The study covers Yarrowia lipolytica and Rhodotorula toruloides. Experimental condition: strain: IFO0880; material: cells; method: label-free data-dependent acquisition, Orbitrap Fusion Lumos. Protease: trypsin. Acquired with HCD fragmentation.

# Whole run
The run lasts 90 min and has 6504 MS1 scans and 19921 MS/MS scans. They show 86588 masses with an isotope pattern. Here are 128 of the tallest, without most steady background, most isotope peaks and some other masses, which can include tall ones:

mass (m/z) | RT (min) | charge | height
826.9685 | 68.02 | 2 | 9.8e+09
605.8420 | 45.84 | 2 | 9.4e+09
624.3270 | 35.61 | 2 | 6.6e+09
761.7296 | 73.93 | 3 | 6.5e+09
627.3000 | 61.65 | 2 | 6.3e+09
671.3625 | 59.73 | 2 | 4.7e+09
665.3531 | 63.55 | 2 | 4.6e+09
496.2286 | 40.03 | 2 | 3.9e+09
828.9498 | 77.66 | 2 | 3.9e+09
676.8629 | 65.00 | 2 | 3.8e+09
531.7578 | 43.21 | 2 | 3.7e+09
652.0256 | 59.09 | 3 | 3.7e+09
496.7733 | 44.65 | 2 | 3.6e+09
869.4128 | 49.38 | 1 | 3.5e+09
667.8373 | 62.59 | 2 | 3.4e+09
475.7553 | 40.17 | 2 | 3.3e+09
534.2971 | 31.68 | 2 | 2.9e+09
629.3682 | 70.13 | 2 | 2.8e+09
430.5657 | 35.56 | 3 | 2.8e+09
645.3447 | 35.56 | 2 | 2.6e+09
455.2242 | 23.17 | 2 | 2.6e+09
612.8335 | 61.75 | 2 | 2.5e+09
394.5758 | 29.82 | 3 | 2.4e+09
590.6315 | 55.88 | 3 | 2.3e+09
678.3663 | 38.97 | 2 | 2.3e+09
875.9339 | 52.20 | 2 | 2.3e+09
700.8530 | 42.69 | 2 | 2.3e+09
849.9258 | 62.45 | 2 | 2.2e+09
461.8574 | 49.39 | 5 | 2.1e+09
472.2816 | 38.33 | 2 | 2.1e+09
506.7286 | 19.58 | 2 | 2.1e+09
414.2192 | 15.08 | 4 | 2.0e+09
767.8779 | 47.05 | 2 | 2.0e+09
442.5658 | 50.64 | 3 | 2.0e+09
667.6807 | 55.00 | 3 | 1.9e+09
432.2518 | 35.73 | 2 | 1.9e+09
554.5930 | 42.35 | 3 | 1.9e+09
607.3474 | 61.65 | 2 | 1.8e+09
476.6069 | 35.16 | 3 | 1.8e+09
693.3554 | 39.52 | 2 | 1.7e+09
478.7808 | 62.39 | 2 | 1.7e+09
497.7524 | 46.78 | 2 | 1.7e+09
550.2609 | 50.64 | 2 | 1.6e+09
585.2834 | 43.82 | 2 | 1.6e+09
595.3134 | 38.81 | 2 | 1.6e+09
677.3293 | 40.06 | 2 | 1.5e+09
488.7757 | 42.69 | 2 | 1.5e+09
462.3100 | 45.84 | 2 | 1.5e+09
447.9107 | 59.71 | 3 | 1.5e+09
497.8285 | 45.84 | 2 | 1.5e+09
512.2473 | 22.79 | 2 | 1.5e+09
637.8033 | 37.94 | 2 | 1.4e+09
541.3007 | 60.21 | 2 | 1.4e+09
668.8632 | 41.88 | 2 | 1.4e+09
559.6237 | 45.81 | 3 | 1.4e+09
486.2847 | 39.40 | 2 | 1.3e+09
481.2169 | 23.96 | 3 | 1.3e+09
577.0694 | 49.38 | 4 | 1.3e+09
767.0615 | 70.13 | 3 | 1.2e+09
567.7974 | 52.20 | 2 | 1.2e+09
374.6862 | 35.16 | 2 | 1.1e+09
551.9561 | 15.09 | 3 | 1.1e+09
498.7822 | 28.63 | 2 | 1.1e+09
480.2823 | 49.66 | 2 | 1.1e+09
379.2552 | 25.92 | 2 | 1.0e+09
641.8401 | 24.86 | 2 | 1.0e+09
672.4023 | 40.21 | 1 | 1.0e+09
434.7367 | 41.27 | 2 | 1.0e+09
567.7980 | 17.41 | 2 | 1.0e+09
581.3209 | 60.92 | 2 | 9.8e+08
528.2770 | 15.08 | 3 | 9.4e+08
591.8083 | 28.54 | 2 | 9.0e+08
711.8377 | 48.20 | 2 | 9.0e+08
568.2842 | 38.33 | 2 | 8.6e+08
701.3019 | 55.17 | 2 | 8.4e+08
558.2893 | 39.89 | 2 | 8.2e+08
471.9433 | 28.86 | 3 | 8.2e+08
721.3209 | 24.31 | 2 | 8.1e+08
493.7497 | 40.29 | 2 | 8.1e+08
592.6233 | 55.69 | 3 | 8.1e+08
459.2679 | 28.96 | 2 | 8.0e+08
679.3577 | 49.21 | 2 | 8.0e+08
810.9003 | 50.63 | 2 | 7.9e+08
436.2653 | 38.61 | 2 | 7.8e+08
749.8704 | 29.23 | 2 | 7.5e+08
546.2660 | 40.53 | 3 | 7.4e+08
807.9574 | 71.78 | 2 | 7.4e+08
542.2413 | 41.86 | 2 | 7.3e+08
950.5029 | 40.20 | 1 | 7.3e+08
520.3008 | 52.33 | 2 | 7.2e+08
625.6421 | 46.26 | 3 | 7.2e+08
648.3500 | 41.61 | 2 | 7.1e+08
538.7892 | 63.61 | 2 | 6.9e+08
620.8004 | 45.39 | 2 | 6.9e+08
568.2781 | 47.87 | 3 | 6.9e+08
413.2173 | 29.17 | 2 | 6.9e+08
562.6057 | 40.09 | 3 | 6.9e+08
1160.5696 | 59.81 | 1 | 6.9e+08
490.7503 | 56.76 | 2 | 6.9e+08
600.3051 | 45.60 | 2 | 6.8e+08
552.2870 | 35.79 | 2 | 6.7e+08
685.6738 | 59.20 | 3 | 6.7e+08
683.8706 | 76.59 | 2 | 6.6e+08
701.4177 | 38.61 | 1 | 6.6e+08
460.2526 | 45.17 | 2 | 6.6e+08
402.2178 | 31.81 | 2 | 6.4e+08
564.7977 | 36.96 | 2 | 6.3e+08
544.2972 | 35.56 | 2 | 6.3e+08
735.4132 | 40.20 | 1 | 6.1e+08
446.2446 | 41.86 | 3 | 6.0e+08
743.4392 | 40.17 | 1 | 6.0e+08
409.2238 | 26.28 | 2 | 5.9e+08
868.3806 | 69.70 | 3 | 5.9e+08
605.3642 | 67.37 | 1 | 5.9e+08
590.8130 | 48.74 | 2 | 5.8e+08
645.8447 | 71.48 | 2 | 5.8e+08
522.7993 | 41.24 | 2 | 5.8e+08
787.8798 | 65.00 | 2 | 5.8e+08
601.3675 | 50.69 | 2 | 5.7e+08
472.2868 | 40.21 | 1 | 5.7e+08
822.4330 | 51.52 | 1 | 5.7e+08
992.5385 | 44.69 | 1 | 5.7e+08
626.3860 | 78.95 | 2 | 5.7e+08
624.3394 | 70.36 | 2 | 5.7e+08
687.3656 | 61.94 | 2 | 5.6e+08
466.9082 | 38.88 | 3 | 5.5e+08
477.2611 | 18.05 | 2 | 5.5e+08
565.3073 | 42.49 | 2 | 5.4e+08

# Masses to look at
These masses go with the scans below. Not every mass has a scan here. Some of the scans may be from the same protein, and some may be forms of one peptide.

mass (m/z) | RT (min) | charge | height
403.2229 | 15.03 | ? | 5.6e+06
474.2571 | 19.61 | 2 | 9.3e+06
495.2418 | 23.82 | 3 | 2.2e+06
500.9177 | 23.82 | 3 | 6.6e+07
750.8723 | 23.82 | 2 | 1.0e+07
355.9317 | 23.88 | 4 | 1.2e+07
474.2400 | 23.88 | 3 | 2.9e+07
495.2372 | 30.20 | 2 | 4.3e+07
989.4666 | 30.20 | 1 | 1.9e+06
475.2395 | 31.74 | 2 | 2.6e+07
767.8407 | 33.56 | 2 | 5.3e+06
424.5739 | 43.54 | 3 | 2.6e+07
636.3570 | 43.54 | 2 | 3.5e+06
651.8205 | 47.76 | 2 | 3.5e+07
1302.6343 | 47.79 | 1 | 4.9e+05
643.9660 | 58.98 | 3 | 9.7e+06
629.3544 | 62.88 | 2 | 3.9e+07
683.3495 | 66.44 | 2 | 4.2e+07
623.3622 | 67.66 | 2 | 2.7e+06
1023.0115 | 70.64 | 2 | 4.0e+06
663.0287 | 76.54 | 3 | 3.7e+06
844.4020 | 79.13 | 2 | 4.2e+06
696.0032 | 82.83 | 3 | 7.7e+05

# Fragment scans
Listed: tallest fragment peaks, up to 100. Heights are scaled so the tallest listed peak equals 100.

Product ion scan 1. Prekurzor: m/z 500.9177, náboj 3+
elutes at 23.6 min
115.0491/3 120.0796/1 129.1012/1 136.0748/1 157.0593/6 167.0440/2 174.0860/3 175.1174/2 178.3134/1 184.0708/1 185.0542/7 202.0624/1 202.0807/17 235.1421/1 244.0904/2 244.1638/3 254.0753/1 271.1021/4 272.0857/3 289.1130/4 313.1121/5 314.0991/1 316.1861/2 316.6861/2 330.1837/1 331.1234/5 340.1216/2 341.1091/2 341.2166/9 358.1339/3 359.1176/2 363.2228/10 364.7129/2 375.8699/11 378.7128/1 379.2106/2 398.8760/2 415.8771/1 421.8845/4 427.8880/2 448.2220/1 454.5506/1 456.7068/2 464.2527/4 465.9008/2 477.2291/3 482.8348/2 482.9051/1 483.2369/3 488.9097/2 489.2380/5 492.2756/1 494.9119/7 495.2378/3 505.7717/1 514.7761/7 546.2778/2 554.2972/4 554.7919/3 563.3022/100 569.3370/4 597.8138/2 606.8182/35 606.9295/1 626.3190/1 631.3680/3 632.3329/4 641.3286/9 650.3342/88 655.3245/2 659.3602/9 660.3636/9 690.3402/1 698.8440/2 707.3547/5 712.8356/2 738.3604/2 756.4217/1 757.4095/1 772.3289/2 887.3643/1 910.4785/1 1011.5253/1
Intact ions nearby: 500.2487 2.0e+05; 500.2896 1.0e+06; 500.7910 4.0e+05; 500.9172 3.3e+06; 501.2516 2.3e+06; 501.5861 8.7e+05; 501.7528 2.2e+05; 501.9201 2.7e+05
Explained peaks: 175.1174 is y1+ | 569.3370 is y5+ | 363.2228 is y6++ | 464.2527 is y8++ | 514.7761 is y9++ | 563.3022 is y10++ | 606.8182 is y11++ | 650.3342 is y12++ | 707.3547 is y13++ | 202.0807 is b2+ | 289.1130 is b3+ | 910.4785 is y8-NH3+ | 1011.5253 is y9-NH3+ | 505.7717 is y9-H2O++ | 554.2972 is y10-H2O++ | 554.7919 is y10-NH3++ | 597.8138 is y11-H2O++ | 641.3286 is y12-H2O++ | 698.8440 is y13-NH3++ | 184.0708 is b2-H2O+ | 185.0542 is b2-NH3+ | 271.1021 is b3-H2O+ | 272.0857 is b3-NH3+ | 358.1339 is b4-H2O+ | 359.1176 is b4-NH3+ | 174.0860 is a2+ | 494.9119 is prec-H2O+++ | 495.2378 is prec-NH3+++
Assignment: SNSSPTSDRPPLSR, secure, 99%
Source protein: BY PROTMAP: gi|472582581|gb|EMS20259.1| pentatricopeptide repeat protein [Rhodosporidium toruloides NP11] (FGENESH: predicted gene_5.372, A0A0K3CIC4)

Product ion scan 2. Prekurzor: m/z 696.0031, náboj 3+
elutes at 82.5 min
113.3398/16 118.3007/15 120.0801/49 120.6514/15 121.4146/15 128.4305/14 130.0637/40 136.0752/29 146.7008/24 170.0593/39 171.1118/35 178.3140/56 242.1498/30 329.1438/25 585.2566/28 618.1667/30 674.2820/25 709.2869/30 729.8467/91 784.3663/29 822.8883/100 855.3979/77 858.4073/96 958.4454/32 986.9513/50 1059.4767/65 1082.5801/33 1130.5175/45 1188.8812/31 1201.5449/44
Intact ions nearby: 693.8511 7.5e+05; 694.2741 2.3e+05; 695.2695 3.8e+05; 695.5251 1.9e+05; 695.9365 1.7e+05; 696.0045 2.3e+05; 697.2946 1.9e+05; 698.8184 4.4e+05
Explained peaks: 585.2566 is y5+ | 784.3663 is y7+ | 855.3979 is y8+ | 1059.4767 is y10+ | 1130.5175 is y11+ | 1201.5449 is y12+ | 729.8467 is y15++ | 822.8883 is y16++ | 858.4073 is y17++ | 958.4454 is y19++ | 986.9513 is y20++ | 171.1118 is b2+ | 242.1498 is b3+ | 329.1438 is int. GAEA | 120.0801 is imm. F
Assignment: IGAEAWGSLAAGFAAQGEHDK, secure, 99%
Source protein: BY PROTMAP: gi|472582581|gb|EMS20259.1| pentatricopeptide repeat protein [Rhodosporidium toruloides NP11] (FGENESH: predicted gene_5.372, A0A0K3CIC4)

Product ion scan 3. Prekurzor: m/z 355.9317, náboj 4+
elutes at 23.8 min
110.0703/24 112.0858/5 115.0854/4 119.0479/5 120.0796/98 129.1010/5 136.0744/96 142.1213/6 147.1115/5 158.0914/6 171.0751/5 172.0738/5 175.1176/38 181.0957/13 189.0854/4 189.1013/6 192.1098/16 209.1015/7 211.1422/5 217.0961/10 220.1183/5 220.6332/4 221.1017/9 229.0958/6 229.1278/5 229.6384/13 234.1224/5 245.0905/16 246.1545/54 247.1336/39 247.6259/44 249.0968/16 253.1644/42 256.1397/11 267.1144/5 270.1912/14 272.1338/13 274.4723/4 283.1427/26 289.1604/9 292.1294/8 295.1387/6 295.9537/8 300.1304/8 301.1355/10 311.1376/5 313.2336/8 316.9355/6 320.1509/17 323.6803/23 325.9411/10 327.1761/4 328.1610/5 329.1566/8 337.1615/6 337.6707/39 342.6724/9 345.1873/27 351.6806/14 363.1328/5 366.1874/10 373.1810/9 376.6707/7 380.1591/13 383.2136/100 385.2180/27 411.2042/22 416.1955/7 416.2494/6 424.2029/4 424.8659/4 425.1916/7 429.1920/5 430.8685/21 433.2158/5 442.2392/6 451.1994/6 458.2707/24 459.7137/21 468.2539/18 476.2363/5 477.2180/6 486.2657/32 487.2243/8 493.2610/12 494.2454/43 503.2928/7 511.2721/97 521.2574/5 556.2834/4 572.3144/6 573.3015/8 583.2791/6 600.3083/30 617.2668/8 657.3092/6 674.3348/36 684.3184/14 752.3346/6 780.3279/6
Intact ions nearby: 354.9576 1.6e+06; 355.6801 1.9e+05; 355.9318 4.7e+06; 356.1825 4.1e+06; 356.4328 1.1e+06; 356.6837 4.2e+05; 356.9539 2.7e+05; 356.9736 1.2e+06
Explained peaks: 175.1176 is y1+ | 246.1545 is y2+ | 383.2136 is y3+ | 192.1098 is y3++ | 511.2721 is y4+ | 256.1397 is y4++ | 674.3348 is y5+ | 337.6707 is y5++ | 411.2042 is y6++ | 274.4723 is y6+++ | 270.1912 is b2+ | 385.2180 is b3+ | 486.2657 is b4+ | 600.3083 is b5+ | 158.0914 is y1-NH3+ | 229.1278 is y2-NH3+ | 366.1874 is y3-NH3+ | 493.2610 is y4-H2O+ | 494.2454 is y4-NH3+ | 247.6259 is y4-NH3++ | 657.3092 is y5-NH3+ | 329.1566 is y5-NH3++ | 459.7137 is y7-NH3++ | 253.1644 is b2-NH3+ | 468.2539 is b4-H2O+ | 583.2791 is b5-NH3+ | 458.2707 is a4+ | 572.3144 is a5+ | 209.1015 is int. HA | 272.1338 is int. RD | 283.1427 is int. FY-CO | 292.1294 is int. YQ | 311.1376 is int. FY | 337.1615 is int. QHA | 373.1810 is int. RDT | 487.2243 is int. RDTN | 110.0703 is imm. H | 112.0858 is imm. R-NH3 | 120.0796 is imm. F | 136.0744 is imm. Y
Assignment: LRDTNFYQHAR, secure, 99%
Source protein: BY PROTMAP: gi|472582581|gb|EMS20259.1| pentatricopeptide repeat protein [Rhodosporidium toruloides NP11] (FGENESH: predicted gene_5.372, A0A0K3CIC4)

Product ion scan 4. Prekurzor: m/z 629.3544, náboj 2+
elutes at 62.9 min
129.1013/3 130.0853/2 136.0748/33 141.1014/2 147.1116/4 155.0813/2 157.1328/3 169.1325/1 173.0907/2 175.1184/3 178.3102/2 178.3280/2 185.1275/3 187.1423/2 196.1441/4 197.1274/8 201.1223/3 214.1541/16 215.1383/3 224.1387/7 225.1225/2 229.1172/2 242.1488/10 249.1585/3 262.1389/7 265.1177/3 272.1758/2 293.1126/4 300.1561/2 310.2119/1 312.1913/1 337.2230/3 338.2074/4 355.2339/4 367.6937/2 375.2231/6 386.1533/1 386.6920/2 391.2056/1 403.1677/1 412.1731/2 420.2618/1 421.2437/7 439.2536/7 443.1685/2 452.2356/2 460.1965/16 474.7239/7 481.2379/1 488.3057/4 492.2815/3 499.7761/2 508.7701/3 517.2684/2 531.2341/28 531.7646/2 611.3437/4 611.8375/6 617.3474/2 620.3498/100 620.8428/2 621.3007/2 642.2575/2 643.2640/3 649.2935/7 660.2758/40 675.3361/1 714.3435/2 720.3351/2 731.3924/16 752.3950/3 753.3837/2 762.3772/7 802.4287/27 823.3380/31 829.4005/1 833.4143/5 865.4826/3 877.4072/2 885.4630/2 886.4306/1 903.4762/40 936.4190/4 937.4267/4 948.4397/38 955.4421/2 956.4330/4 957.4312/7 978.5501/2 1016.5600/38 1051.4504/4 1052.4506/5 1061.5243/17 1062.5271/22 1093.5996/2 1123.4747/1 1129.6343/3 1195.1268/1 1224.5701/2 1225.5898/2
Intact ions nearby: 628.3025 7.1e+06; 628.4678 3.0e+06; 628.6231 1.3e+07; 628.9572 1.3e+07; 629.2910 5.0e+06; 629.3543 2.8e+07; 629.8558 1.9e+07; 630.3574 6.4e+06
Explained peaks: 147.1116 is y1+ | 262.1389 is y2+ | 375.2231 is y3+ | 488.3057 is y4+ | 617.3474 is y5+ | 731.3924 is y6+ | 802.4287 is y7+ | 903.4762 is y8+ | 1016.5600 is y9+ | 1129.6343 is y10+ | 242.1488 is b2+ | 355.2339 is b3+ | 129.1013 is y1-H2O+ | 130.0853 is y1-NH3+ | 885.4630 is y8-H2O+ | 499.7761 is y9-H2O++ | 224.1387 is b2-H2O+ | 225.1225 is b2-NH3+ | 337.2230 is b3-H2O+ | 338.2074 is b3-NH3+ | 439.2536 is b4-NH3+ | 752.3950 is b7-H2O+ | 865.4826 is b8-H2O+ | 978.5501 is b9-H2O+ | 214.1541 is a2+ | 620.3498 is prec-H2O++ | 620.8428 is prec-NH3++ | 155.0813 is int. TA-H2O | 173.0907 is int. TA | 187.1423 is int. LT-CO | 197.1274 is int. LT-H2O | 201.1223 is int. LD-CO | 215.1383 is int. LT | 229.1172 is int. LD
Assignment: QLLTANELLDK, secure, 99%
Source protein: COP9 signalosome complex subunit 6 (AAT19DRAFT_8538, A0A2T0AHL8)
Probable second peptide in the scan: AYREELADLYEAGC(nem)R, 3+, precursor 628.62. Ions: 175.1184 is y1+ | 391.2056 is b3+ | 460.1965 is y3+ | 531.2341 is y4+ | 649.2935 is b5+ | 660.2758 is y5+ | 762.3772 is b6+ | 823.3380 is y6+ | 833.4143 is b7+ | 936.4190 is y7+ | 948.4397 is b8+ | 1051.4504 is y8+ | 1061.5243 is b9+

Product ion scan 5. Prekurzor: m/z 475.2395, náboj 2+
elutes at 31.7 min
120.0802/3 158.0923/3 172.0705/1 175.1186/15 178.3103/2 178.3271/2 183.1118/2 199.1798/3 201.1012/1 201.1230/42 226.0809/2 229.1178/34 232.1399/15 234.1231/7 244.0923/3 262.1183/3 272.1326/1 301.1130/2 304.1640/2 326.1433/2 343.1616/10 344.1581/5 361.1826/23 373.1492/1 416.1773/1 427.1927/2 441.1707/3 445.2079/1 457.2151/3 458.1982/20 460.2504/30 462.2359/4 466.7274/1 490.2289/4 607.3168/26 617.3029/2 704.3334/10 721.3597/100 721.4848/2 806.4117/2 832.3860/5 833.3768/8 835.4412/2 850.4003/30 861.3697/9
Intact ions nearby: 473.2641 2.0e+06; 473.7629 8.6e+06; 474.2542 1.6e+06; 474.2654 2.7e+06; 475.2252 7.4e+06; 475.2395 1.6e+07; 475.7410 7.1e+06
Explained peaks: 175.1186 is y1+ | 232.1399 is y2+ | 361.1826 is y3+ | 460.2504 is y4+ | 607.3168 is y5+ | 304.1640 is y5++ | 721.3597 is y6+ | 850.4003 is y7+ | 229.1178 is b2+ | 343.1616 is b3+ | 490.2289 is b4+ | 158.0923 is y1-NH3+ | 344.1581 is y3-NH3+ | 704.3334 is y6-NH3+ | 832.3860 is y7-H2O+ | 833.3768 is y7-NH3+ | 201.1230 is a2+ | 462.2359 is a4+ | 466.7274 is prec-NH3++ | 226.0809 is int. EN-H2O | 234.1231 is int. NF-CO | 244.0923 is int. EN | 262.1183 is int. NF | 120.0802 is imm. F
Assignment: VENFVEGR, secure, 99%
Source protein: SGT1 protein-domain containing protein (FGENESH: predicted gene_5.151, A0A0K3CDW5)

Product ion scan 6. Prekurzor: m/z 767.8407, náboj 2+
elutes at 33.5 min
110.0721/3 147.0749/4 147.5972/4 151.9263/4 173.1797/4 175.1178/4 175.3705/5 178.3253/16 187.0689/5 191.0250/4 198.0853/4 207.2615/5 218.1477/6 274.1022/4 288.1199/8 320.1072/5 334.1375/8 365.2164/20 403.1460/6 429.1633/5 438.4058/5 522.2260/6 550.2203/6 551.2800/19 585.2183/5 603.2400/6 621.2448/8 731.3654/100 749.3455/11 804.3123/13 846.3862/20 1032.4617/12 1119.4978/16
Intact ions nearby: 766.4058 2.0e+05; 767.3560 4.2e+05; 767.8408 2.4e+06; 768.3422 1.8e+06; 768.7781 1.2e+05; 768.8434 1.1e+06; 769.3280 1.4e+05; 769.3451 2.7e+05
Explained peaks: 175.1178 is y1+ | 731.3654 is y7+ | 846.3862 is y8+ | 1032.4617 is y9+ | 1119.4978 is y10+ | 288.1199 is b3+ | 804.3123 is b7+ | 187.0689 is int. GE
Assignment: TGEQSWDPPTSSSR, probable, 90%
Source protein: BY PROTMAP: gi|472581657|gb|EMS19380.1| cell division control protein Cdc25 [Rhodosporidium toruloides NP11] gi|647398380|emb|CDR42239.1| RHTO0S06e11364g1_1 [Rhodosporidium toruloides] (FGENESH: predicted gene_3.636, A0A0K3C9C3)

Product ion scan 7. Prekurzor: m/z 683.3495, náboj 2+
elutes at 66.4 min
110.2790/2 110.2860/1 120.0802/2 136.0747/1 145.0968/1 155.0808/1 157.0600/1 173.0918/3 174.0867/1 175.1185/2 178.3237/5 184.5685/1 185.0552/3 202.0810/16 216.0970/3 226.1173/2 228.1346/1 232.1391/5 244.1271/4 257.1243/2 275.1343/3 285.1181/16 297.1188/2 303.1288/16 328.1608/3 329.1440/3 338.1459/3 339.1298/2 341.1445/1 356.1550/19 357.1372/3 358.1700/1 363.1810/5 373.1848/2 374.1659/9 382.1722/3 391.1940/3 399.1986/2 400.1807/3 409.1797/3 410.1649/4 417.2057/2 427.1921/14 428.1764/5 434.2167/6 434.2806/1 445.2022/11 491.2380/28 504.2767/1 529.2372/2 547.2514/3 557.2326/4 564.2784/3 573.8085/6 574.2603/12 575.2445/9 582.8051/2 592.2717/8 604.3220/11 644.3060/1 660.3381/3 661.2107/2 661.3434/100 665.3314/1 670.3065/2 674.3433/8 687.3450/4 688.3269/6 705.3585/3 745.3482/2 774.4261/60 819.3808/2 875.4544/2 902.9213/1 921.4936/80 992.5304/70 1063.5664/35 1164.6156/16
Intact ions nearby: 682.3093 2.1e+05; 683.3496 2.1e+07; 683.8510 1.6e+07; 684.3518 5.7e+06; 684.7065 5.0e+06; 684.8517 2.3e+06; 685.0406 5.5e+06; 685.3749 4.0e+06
Explained peaks: 175.1185 is y1+ | 232.1391 is y2+ | 363.1810 is y3+ | 434.2167 is y4+ | 491.2380 is y5+ | 604.3220 is y6+ | 661.3434 is y7+ | 774.4261 is y8+ | 921.4936 is y9+ | 992.5304 is y10+ | 1063.5664 is y11+ | 1164.6156 is y12+ | 202.0810 is b2+ | 303.1288 is b3+ | 374.1659 is b4+ | 445.2022 is b5+ | 592.2717 is b6+ | 705.3585 is b7+ | 875.4544 is b9+ | 573.8085 is y12-H2O++ | 185.0552 is b2-NH3+ | 285.1181 is b3-H2O+ | 356.1550 is b4-H2O+ | 357.1372 is b4-NH3+ | 427.1921 is b5-H2O+ | 428.1764 is b5-NH3+ | 574.2603 is b6-H2O+ | 575.2445 is b6-NH3+ | 687.3450 is b7-H2O+ | 688.3269 is b7-NH3+ | 745.3482 is b8-NH3+ | 174.0867 is a2+ | 275.1343 is a3+ | 417.2057 is a5+ | 564.2784 is a6+ | 674.3433 is prec-H2O++ | 145.0968 is int. TA-CO | 155.0808 is int. TA-H2O | 173.0918 is int. TA | 216.0970 is int. NT | 226.1173 is int. TAA-H2O | 228.1346 is int. GLG | 244.1271 is int. TAA | 358.1700 is int. NTAA | 391.1940 is int. TAAF | 120.0802 is imm. F
Assignment: SNTAAFIGLGAMGR, secure, 99%
Source protein: 3-hydroxyisobutyrate dehydrogenase (FGENESH: predicted gene_4.168, A0A0K3CH66)

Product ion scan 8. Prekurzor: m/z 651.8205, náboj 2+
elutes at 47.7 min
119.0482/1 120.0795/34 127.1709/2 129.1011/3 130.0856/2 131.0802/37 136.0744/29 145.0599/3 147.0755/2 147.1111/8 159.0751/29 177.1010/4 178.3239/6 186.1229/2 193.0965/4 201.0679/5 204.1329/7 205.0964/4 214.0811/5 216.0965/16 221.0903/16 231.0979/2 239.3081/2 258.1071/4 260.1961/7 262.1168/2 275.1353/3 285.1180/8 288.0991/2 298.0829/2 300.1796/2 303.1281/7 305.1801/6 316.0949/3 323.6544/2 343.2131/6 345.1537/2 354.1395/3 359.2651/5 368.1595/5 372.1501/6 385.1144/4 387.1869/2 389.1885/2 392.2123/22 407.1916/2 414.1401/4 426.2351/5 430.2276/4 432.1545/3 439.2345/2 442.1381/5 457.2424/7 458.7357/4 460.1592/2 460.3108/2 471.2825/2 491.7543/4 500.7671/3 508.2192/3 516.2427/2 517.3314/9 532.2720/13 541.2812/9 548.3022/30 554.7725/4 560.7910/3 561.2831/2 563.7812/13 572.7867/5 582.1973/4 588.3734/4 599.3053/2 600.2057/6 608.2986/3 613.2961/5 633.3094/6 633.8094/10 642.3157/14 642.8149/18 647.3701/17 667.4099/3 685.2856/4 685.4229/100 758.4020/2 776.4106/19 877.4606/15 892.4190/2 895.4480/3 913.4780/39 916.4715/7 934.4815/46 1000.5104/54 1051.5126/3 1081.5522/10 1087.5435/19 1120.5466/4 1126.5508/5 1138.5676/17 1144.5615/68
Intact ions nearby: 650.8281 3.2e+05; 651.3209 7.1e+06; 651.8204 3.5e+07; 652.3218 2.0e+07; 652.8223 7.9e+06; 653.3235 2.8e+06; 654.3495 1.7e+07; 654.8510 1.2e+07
Explained peaks: 147.1111 is y1+ | 260.1961 is y2+ | 359.2651 is y3+ | 460.3108 is y4+ | 517.3314 is y5+ | 588.3734 is y6+ | 685.4229 is y7+ | 343.2131 is y7++ | 913.4780 is y8+ | 457.2424 is y8++ | 1000.5104 is y9+ | 1087.5435 is y10+ | 1144.5615 is y11+ | 572.7867 is y11++ | 608.2986 is y12++ | 159.0751 is b2+ | 216.0965 is b3+ | 303.1281 is b4+ | 129.1011 is y1-H2O+ | 130.0856 is y1-NH3+ | 667.4099 is y7-H2O+ | 491.7543 is y9-H2O++ | 1126.5508 is y11-H2O+ | 563.7812 is y11-H2O++ | 599.3053 is y12-H2O++ | 285.1180 is b4-H2O+ | 372.1501 is b5-H2O+ | 600.2057 is b6-H2O+ | 131.0802 is a2+ | 275.1353 is a4+ | 642.8149 is prec-H2O++ | 145.0599 is int. GS | 288.0991 is int. SC(nem)-CO | 298.0829 is int. SC(nem)-H2O | 316.0949 is int. SC(nem) | 426.2351 is int. PAGTV
Assignment: SAGSSC(nem)PAGTVLK, secure, 99%
Source protein: Large ribosomal subunit protein mL54 (FGENESH: predicted gene_10.61, A0A0K3CK99)

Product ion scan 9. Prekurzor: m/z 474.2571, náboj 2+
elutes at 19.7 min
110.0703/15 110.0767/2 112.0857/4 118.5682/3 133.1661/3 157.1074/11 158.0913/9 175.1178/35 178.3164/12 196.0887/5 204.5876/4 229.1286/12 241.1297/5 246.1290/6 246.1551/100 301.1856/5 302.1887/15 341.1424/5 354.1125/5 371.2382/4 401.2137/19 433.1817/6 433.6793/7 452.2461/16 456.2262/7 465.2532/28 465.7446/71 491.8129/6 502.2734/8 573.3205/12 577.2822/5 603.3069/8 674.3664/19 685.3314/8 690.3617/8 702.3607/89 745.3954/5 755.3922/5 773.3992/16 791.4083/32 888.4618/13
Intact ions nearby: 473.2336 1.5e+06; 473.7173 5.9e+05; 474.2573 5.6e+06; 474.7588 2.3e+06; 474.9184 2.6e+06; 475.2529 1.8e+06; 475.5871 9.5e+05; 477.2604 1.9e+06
Explained peaks: 175.1178 is y1+ | 246.1551 is y2+ | 577.2822 is y5+ | 690.3617 is y6+ | 791.4083 is y7+ | 371.2382 is b3+ | 502.2734 is b4+ | 573.3205 is b5+ | 702.3607 is b6+ | 773.3992 is b7+ | 157.1074 is y1-H2O+ | 158.0913 is y1-NH3+ | 229.1286 is y2-NH3+ | 241.1297 is b2-NH3+ | 685.3314 is b6-NH3+ | 755.3922 is b7-H2O+ | 674.3664 is a6+ | 465.2532 is prec-H2O++ | 465.7446 is prec-NH3++ | 112.0857 is imm. R-NH3
Assignment: RTLMAEAR, secure, 99%
Source protein: BY PROTMAP: gi|472582581|gb|EMS20259.1| pentatricopeptide repeat protein [Rhodosporidium toruloides NP11] (FGENESH: predicted gene_5.372, A0A0K3CIC4)

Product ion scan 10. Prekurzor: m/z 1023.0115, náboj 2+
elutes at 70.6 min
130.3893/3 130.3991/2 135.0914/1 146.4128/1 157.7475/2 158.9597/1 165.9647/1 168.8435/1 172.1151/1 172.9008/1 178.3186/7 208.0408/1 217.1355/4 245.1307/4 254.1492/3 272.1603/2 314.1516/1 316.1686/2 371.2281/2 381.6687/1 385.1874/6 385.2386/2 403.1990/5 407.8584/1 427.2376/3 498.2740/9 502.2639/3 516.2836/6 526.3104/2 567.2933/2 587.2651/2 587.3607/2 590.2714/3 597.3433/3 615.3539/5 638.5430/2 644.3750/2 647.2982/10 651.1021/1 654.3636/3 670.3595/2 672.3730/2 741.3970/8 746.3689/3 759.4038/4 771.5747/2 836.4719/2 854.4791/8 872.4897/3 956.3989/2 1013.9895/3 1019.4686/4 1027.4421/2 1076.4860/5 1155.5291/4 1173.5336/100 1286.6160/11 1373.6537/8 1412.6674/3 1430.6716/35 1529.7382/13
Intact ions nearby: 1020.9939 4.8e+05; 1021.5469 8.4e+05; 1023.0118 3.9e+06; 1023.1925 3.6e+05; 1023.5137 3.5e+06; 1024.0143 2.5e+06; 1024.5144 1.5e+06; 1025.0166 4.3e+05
Explained peaks: 590.2714 is y6+ | 647.2982 is y7+ | 746.3689 is y8+ | 1019.4686 is y11+ | 1076.4860 is y12+ | 1173.5336 is y13+ | 587.2651 is y13++ | 1286.6160 is y14+ | 1373.6537 is y15+ | 1430.6716 is y16+ | 1529.7382 is y17+ | 245.1307 is b2+ | 316.1686 is b3+ | 403.1990 is b4+ | 516.2836 is b5+ | 615.3539 is b6+ | 672.3730 is b7+ | 759.4038 is b8+ | 872.4897 is b9+ | 1155.5291 is y13-H2O+ | 1412.6674 is y16-H2O+ | 385.1874 is b4-H2O+ | 498.2740 is b5-H2O+ | 597.3433 is b6-H2O+ | 654.3636 is b7-H2O+ | 741.3970 is b8-H2O+ | 854.4791 is b9-H2O+ | 217.1355 is a2+ | 587.3607 is a6+ | 644.3750 is a7+ | 254.1492 is int. IAS-H2O | 272.1603 is int. IAS | 371.2281 is int. ASLV
Assignment: MIASLVGSLPGGSEVGGGEEAK, secure, 99%
Source protein: COP9 signalosome complex subunit 6 (AAT19DRAFT_8538, A0A2T0AHL8)

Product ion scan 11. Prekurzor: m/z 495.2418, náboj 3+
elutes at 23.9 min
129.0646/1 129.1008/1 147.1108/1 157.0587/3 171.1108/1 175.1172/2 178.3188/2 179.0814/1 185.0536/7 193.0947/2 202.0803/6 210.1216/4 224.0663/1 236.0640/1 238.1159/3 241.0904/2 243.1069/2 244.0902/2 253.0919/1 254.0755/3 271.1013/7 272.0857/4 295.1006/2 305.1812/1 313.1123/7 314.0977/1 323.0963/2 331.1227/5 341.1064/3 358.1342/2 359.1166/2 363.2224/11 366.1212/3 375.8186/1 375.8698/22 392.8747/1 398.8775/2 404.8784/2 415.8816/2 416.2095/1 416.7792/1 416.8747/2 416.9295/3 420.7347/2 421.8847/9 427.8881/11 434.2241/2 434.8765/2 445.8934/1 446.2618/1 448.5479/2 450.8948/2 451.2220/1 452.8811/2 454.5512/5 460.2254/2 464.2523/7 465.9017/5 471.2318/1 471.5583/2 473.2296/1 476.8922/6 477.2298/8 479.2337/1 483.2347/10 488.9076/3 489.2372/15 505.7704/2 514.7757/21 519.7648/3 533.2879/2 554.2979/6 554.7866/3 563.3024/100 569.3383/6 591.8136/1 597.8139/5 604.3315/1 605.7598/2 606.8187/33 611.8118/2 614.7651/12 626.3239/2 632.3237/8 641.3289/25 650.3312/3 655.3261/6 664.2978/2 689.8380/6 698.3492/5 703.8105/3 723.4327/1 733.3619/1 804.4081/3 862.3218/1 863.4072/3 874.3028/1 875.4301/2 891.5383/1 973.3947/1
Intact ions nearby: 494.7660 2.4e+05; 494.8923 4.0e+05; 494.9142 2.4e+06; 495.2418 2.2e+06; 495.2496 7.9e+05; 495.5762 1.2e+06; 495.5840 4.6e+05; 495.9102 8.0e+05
Compared with scan 1, the neutral mass is about 17.03 Da lighter. Shared peaks include scan 1's y1+, y5+, y6++, y8++, y9++, y10++, y11++ and y12++. Moved by the same mass: that scan's b2+ to 185.0536, b3+ to 272.0857.
Explained peaks: 175.1172 is y1+ | 569.3383 is y5+ | 363.2224 is y6++ | 420.7347 is y7++ | 464.2523 is y8++ | 514.7757 is y9++ | 563.3024 is y10++ | 606.8187 is y11++ | 404.8784 is y11+++ | 650.3312 is y12++ | 185.0536 is b2+ | 272.0857 is b3+ | 359.1166 is b4+ | 505.7704 is y9-H2O++ | 554.2979 is y10-H2O++ | 554.7866 is y10-NH3++ | 597.8139 is y11-H2O++ | 641.3289 is y12-H2O++ | 689.8380 is y13-H2O++ | 254.0755 is b3-H2O+ | 341.1064 is b4-H2O+ | 157.0587 is a2+ | 244.0902 is a3+ | 331.1227 is a4+ | 489.2372 is prec-H2O+++
Assignment: SN(-nh3)SSPTSDRPPLSR, favoured, 70%
Source protein: BY PROTMAP: gi|472582581|gb|EMS20259.1| pentatricopeptide repeat protein [Rhodosporidium toruloides NP11] (FGENESH: predicted gene_5.372, A0A0K3CIC4), if the peptide is right

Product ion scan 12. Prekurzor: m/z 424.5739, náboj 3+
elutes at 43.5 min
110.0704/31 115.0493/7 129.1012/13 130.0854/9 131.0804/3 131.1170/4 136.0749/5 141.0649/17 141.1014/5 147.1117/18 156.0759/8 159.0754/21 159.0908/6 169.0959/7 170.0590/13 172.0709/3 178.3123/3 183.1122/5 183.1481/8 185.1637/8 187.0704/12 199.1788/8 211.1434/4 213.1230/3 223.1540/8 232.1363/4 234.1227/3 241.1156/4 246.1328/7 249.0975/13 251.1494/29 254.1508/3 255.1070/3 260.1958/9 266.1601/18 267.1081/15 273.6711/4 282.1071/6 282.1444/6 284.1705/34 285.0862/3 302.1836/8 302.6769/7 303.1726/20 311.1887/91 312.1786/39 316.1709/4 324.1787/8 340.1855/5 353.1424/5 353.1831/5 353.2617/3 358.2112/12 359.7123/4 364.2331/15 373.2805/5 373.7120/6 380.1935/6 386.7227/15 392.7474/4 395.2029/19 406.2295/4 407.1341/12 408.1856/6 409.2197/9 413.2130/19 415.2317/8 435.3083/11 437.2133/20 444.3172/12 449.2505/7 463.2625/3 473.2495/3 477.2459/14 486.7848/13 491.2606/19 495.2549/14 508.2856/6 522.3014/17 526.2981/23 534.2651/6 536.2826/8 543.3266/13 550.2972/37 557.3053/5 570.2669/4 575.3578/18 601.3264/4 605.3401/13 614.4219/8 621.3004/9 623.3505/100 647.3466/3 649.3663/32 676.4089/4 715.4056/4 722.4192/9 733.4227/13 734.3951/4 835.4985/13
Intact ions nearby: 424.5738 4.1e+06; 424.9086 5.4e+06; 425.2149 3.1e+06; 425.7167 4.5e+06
Explained peaks: 147.1117 is y1+ | 284.1705 is y2+ | 413.2130 is y3+ | 526.2981 is y4+ | 623.3505 is y5+ | 312.1786 is y5++ | 722.4192 is y6+ | 835.4985 is y7+ | 486.7848 is y8++ | 543.3266 is y9++ | 187.0704 is b2+ | 437.2133 is b4+ | 550.2972 is b5+ | 649.3663 is b6+ | 373.7120 is b7++ | 129.1012 is y1-H2O+ | 130.0854 is y1-NH3+ | 266.1601 is y2-H2O+ | 395.2029 is y3-H2O+ | 508.2856 is y4-H2O+ | 605.3401 is y5-H2O+ | 303.1726 is y5-H2O++ | 282.1444 is b3-H2O+ | 159.0754 is a2+ | 409.2197 is a4+ | 522.3014 is a5+ | 183.1481 is int. PL-CO | 211.1434 is int. PL | 223.1540 is int. LH-CO | 249.0975 is int. EH-H2O | 251.1494 is int. LH | 267.1081 is int. EH | 340.1855 is int. PLE | 364.2331 is int. LHL | 380.1935 is int. ELH | 477.2459 is int. PLEH | 110.0704 is imm. H
Assignment: GELHLVPLEHK, secure, 99%
Source protein: SGT1 protein-domain containing protein (FGENESH: predicted gene_5.151, A0A0K3CDW5)
Probable second peptide in the scan: GGGTMALLK, 2+, precursor 424.24. Ions: 115.0493 is b2+ | 172.0709 is b3+ | 260.1958 is y2+ | 373.2805 is y3+ | 444.3172 is y4+ | 575.3578 is y5+ | 676.4089 is y6+ | 733.4227 is y7+

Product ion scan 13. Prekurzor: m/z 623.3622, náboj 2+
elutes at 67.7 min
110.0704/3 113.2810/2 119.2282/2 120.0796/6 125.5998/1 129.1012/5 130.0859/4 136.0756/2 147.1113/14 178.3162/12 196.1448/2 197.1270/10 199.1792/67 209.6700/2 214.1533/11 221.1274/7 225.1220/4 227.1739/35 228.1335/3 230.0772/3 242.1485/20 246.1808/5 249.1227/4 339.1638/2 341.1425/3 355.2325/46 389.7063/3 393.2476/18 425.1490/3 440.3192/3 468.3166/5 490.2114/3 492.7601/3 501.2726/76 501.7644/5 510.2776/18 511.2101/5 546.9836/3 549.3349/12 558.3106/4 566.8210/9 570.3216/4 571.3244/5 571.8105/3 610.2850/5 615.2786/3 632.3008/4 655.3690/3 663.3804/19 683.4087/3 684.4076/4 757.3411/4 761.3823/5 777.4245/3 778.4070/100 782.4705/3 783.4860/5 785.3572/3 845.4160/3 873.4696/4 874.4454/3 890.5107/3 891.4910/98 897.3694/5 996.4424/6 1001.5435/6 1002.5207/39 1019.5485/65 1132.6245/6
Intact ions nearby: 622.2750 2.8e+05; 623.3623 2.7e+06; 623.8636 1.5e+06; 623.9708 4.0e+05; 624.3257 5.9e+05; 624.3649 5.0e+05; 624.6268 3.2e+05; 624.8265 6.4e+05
Explained peaks: nothing assigned
Assignment: no confident match

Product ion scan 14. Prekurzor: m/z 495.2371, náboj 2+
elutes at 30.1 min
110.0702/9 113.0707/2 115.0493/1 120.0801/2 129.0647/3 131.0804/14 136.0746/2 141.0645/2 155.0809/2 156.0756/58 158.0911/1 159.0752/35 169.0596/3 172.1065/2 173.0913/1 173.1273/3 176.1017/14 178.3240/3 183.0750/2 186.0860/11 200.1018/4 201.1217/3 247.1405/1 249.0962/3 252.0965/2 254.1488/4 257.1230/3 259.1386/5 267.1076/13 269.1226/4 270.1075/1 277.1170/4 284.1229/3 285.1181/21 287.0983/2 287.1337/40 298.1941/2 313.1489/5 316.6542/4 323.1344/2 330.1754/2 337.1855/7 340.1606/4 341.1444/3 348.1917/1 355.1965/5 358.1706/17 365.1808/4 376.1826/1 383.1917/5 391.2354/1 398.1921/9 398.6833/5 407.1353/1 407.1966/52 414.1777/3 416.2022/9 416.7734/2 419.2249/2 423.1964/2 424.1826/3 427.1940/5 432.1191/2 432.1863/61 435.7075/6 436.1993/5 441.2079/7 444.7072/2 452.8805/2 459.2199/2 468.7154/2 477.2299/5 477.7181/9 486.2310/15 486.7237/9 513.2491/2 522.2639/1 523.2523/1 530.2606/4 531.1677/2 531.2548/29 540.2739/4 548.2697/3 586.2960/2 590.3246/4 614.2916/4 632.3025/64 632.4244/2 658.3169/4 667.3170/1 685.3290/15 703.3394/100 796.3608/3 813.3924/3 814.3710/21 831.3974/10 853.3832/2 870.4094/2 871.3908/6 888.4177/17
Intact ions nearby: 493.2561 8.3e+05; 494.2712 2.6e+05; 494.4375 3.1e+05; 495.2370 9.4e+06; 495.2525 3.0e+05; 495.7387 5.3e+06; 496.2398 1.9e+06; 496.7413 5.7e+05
Explained peaks: 156.0756 is y1+ | 285.1181 is y2+ | 432.1863 is y3+ | 531.2548 is y4+ | 632.3025 is y5+ | 316.6542 is y5++ | 703.3394 is y6+ | 831.3974 is y7+ | 416.2022 is y7++ | 888.4177 is y8+ | 159.0752 is b2+ | 287.1337 is b3+ | 358.1706 is b4+ | 459.2199 is b5+ | 267.1076 is y2-H2O+ | 414.1777 is y3-H2O+ | 513.2491 is y4-H2O+ | 257.1230 is y4-H2O++ | 614.2916 is y5-H2O+ | 685.3290 is y6-H2O+ | 813.3924 is y7-H2O+ | 814.3710 is y7-NH3+ | 407.1966 is y7-H2O++ | 870.4094 is y8-H2O+ | 871.3908 is y8-NH3+ | 435.7075 is y8-H2O++ | 436.1993 is y8-NH3++ | 141.0645 is b2-H2O+ | 269.1226 is b3-H2O+ | 270.1075 is b3-NH3+ | 340.1606 is b4-H2O+ | 341.1444 is b4-NH3+ | 441.2079 is b5-H2O+ | 540.2739 is b6-H2O+ | 131.0804 is a2+ | 259.1386 is a3+ | 330.1754 is a4+ | 486.2310 is prec-H2O++ | 486.7237 is prec-NH3++ | 155.0809 is int. AT-H2O | 158.0911 is int. GQ-CO | 172.1065 is int. QA-CO | 173.0913 is int. AT | 173.1273 is int. TV-CO | 186.0860 is int. GQ | 200.1018 is int. QA | 201.1217 is int. TV | 277.1170 is int. FE | 348.1917 is int. TVF | 376.1826 is int. VFE | 419.2249 is int. ATVF | 477.2299 is int. TVFE | 110.0702 is imm. H | 120.0801 is imm. F
Assignment: TGQATVFEH, secure, 99%
Source protein: BY PROTMAP: gi|472582581|gb|EMS20259.1| pentatricopeptide repeat protein [Rhodosporidium toruloides NP11] (FGENESH: predicted gene_5.372, A0A0K3CIC4)

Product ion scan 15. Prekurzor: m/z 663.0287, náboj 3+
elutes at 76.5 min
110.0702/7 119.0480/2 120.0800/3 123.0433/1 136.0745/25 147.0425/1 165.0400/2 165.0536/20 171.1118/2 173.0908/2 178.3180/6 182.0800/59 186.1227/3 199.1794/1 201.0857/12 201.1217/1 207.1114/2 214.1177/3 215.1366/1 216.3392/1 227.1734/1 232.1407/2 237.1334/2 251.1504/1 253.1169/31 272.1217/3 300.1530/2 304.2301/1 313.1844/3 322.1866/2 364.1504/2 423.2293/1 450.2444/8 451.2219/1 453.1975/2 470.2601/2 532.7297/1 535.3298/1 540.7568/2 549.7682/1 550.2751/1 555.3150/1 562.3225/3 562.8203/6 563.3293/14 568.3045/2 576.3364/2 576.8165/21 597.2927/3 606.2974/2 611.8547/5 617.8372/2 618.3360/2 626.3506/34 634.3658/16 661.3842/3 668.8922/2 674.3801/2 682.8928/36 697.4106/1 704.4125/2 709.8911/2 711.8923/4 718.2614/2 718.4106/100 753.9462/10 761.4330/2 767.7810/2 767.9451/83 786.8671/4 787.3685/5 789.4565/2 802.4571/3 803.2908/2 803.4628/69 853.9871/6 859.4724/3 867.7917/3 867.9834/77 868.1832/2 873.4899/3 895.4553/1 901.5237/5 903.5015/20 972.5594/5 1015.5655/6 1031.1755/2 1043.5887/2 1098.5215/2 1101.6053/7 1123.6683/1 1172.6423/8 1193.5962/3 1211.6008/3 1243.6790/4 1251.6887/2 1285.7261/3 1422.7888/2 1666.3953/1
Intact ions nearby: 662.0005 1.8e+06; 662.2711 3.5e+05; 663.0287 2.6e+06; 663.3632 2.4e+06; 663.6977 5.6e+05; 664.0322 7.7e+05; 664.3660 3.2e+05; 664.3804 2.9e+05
Explained peaks: 182.0800 is y1+ | 253.1169 is y2+ | 453.1975 is y4+ | 214.1177 is b2+ | 313.1844 is b3+ | 450.2444 is b4+ | 563.3293 is b5+ | 634.3658 is b6+ | 901.5237 is b9+ | 1015.5655 is b10+ | 576.8165 is b11++ | 1251.6887 is b12+ | 626.3506 is b12++ | 682.8928 is b13++ | 718.4106 is b14++ | 767.9451 is b15++ | 803.4628 is b16++ | 867.9834 is b17++ | 903.5015 is b18++ | 364.1504 is y3-H2O+ | 568.3045 is b11-NH3++ | 617.8372 is b12-NH3++ | 674.3801 is b13-NH3++ | 709.8911 is b14-NH3++ | 859.4724 is b17-NH3++ | 186.1227 is a2+ | 535.3298 is a5+ | 171.1118 is int. VA | 173.0908 is int. AE-CO | 201.0857 is int. AE | 237.1334 is int. VH | 251.1504 is int. HL | 272.1217 is int. AEA | 300.1530 is int. VAE | 322.1866 is int. HLA | 618.3360 is int. PVANHV | 110.0702 is imm. H | 136.0745 is imm. Y
Assignment: NVVHLAPVANHVLAVAEAY, secure, 99%
Source protein: BY PROTMAP: gi|472582581|gb|EMS20259.1| pentatricopeptide repeat protein [Rhodosporidium toruloides NP11] (FGENESH: predicted gene_5.372, A0A0K3CIC4)

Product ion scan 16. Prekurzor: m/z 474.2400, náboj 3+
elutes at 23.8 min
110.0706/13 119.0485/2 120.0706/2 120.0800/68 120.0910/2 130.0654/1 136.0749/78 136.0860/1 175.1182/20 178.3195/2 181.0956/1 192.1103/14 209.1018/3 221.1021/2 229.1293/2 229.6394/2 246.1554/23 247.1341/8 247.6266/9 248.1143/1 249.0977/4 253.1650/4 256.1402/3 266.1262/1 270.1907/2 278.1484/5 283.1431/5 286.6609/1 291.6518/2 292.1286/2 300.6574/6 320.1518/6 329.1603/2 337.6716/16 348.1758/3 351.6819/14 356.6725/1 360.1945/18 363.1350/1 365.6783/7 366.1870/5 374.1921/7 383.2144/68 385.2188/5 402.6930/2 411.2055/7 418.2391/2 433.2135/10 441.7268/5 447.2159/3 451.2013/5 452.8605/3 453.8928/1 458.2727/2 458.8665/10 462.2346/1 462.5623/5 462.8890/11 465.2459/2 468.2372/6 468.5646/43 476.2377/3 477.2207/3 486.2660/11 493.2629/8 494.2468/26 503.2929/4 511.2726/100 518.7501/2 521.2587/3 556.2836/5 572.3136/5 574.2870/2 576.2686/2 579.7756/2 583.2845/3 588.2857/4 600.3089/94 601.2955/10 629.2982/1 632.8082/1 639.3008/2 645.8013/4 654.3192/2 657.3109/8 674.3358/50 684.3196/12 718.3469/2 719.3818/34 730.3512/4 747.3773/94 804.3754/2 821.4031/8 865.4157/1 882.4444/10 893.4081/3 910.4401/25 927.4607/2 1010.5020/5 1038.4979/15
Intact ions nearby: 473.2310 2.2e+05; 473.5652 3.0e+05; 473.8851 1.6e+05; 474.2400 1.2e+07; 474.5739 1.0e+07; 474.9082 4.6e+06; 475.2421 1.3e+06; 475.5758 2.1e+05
Same neutral mass as scan 3, at another charge and at about the same time. Recurring here: that scan's y2+, y3+, y3++, y4+, y4++, y5+, y5++ and y6++.
Explained peaks: 175.1182 is y1+ | 246.1554 is y2+ | 383.2144 is y3+ | 192.1103 is y3++ | 511.2726 is y4+ | 256.1402 is y4++ | 674.3358 is y5+ | 337.6716 is y5++ | 821.4031 is y6+ | 411.2055 is y6++ | 518.7501 is y8++ | 576.2686 is y9++ | 654.3192 is y10++ | 270.1907 is b2+ | 385.2188 is b3+ | 486.2660 is b4+ | 600.3089 is b5+ | 300.6574 is b5++ | 747.3773 is b6+ | 374.1921 is b6++ | 910.4401 is b7+ | 1038.4979 is b8+ | 588.2857 is b9++ | 229.1293 is y2-NH3+ | 366.1870 is y3-NH3+ | 493.2629 is y4-H2O+ | 494.2468 is y4-NH3+ | 247.6266 is y4-NH3++ | 657.3109 is y5-NH3+ | 329.1603 is y5-NH3++ | 804.3754 is y6-NH3+ | 402.6930 is y6-NH3++ | 645.8013 is y10-NH3++ | 253.1650 is b2-NH3+ | 583.2845 is b5-NH3+ | 291.6518 is b5-H2O++ | 730.3512 is b6-NH3+ | 365.6783 is b6-NH3++ | 893.4081 is b7-NH3+ | 458.2727 is a4+ | 572.3136 is a5+ | 719.3818 is a6+ | 882.4444 is a7+ | 1010.5020 is a8+ | 468.2372 is prec-H2O+++ | 468.5646 is prec-NH3+++ | 209.1018 is int. HA | 266.1262 is int. QH | 292.1286 is int. YQ | 110.0706 is imm. H | 120.0800 is imm. F | 136.0749 is imm. Y
Assignment: LRDTNFYQHAR, secure, 99%
Source protein: BY PROTMAP: gi|472582581|gb|EMS20259.1| pentatricopeptide repeat protein [Rhodosporidium toruloides NP11] (FGENESH: predicted gene_5.372, A0A0K3CIC4)

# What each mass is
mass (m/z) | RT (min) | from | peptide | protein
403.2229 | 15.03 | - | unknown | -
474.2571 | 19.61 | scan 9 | RTLMAEAR | BY PROTMAP: gi|472582581|gb|EMS20259.1| pentatricopeptide repeat protein [Rhodosporidium toruloides NP11] (A0A0K3CIC4)
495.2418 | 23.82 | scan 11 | SN(-nh3)SSPTSDRPPLSR (uncertain) | BY PROTMAP: gi|472582581|gb|EMS20259.1| pentatricopeptide repeat protein [Rhodosporidium toruloides NP11] (A0A0K3CIC4), if the peptide is right
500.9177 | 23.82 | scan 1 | SNSSPTSDRPPLSR | BY PROTMAP: gi|472582581|gb|EMS20259.1| pentatricopeptide repeat protein [Rhodosporidium toruloides NP11] (A0A0K3CIC4)
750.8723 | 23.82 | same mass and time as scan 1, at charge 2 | SNSSPTSDRPPLSR | BY PROTMAP: gi|472582581|gb|EMS20259.1| pentatricopeptide repeat protein [Rhodosporidium toruloides NP11] (A0A0K3CIC4)
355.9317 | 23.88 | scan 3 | LRDTNFYQHAR | BY PROTMAP: gi|472582581|gb|EMS20259.1| pentatricopeptide repeat protein [Rhodosporidium toruloides NP11] (A0A0K3CIC4)
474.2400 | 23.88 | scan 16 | LRDTNFYQHAR | BY PROTMAP: gi|472582581|gb|EMS20259.1| pentatricopeptide repeat protein [Rhodosporidium toruloides NP11] (A0A0K3CIC4)
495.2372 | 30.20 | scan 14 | TGQATVFEH | BY PROTMAP: gi|472582581|gb|EMS20259.1| pentatricopeptide repeat protein [Rhodosporidium toruloides NP11] (A0A0K3CIC4)
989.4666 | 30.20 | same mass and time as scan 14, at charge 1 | TGQATVFEH | BY PROTMAP: gi|472582581|gb|EMS20259.1| pentatricopeptide repeat protein [Rhodosporidium toruloides NP11] (A0A0K3CIC4)
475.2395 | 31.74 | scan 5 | VENFVEGR | SGT1 protein-domain containing protein (A0A0K3CDW5)
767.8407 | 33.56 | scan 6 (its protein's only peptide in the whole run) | TGEQSWDPPTSSSR | BY PROTMAP: gi|472581657|gb|EMS19380.1| cell division control protein Cdc25 [Rhodosporidium toruloides NP11] gi|647398380|emb|CDR42239.1| RHTO0S06e11364g1_1 [Rhodosporidium toruloides] (A0A0K3C9C3) (rests on one peptide)
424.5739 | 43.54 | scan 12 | GELHLVPLEHK | SGT1 protein-domain containing protein (A0A0K3CDW5)
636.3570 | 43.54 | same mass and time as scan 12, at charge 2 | GELHLVPLEHK | SGT1 protein-domain containing protein (A0A0K3CDW5)
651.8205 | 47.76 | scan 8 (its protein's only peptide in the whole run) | SAGSSC(nem)PAGTVLK | Large ribosomal subunit protein mL54 (A0A0K3CK99) (rests on one peptide)
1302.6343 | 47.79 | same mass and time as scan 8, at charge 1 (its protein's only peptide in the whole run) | SAGSSC(nem)PAGTVLK | Large ribosomal subunit protein mL54 (A0A0K3CK99) (rests on one peptide)
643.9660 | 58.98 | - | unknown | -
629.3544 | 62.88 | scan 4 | QLLTANELLDK | COP9 signalosome complex subunit 6 (A0A2T0AHL8)
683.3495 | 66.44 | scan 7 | SNTAAFIGLGAMGR | 3-hydroxyisobutyrate dehydrogenase (A0A0K3CH66)
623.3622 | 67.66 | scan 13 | unknown | -
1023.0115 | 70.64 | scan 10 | MIASLVGSLPGGSEVGGGEEAK | COP9 signalosome complex subunit 6 (A0A2T0AHL8)
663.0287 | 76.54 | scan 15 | NVVHLAPVANHVLAVAEAY | BY PROTMAP: gi|472582581|gb|EMS20259.1| pentatricopeptide repeat protein [Rhodosporidium toruloides NP11] (A0A0K3CIC4)
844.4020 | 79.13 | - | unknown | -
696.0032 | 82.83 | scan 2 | IGAEAWGSLAAGFAAQGEHDK | BY PROTMAP: gi|472582581|gb|EMS20259.1| pentatricopeptide repeat protein [Rhodosporidium toruloides NP11] (A0A0K3CIC4)

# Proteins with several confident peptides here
- Scans 1, 2, 3, 9, 14, 15 and 16: 6 peptides of BY PROTMAP: gi|472582581|gb|EMS20259.1| pentatricopeptide repeat protein [Rhodosporidium toruloides NP11] (FGENESH: predicted gene_5.372, A0A0K3CIC4). These scans cover residues 325-338, 425-433, 518-525, 547-557, 713-733 and 959-977 of its 1658 residues. Scan 11 may belong here too.
- Scans 4 and 10: 2 peptides of COP9 signalosome complex subunit 6 (AAT19DRAFT_8538, A0A2T0AHL8). These scans cover residues 239-260 and 288-298 of its 337 residues.
- Scans 5 and 12: 2 peptides of SGT1 protein-domain containing protein (FGENESH: predicted gene_5.151, A0A0K3CDW5). These scans cover residues 144-154 and 538-545 of its 893 residues.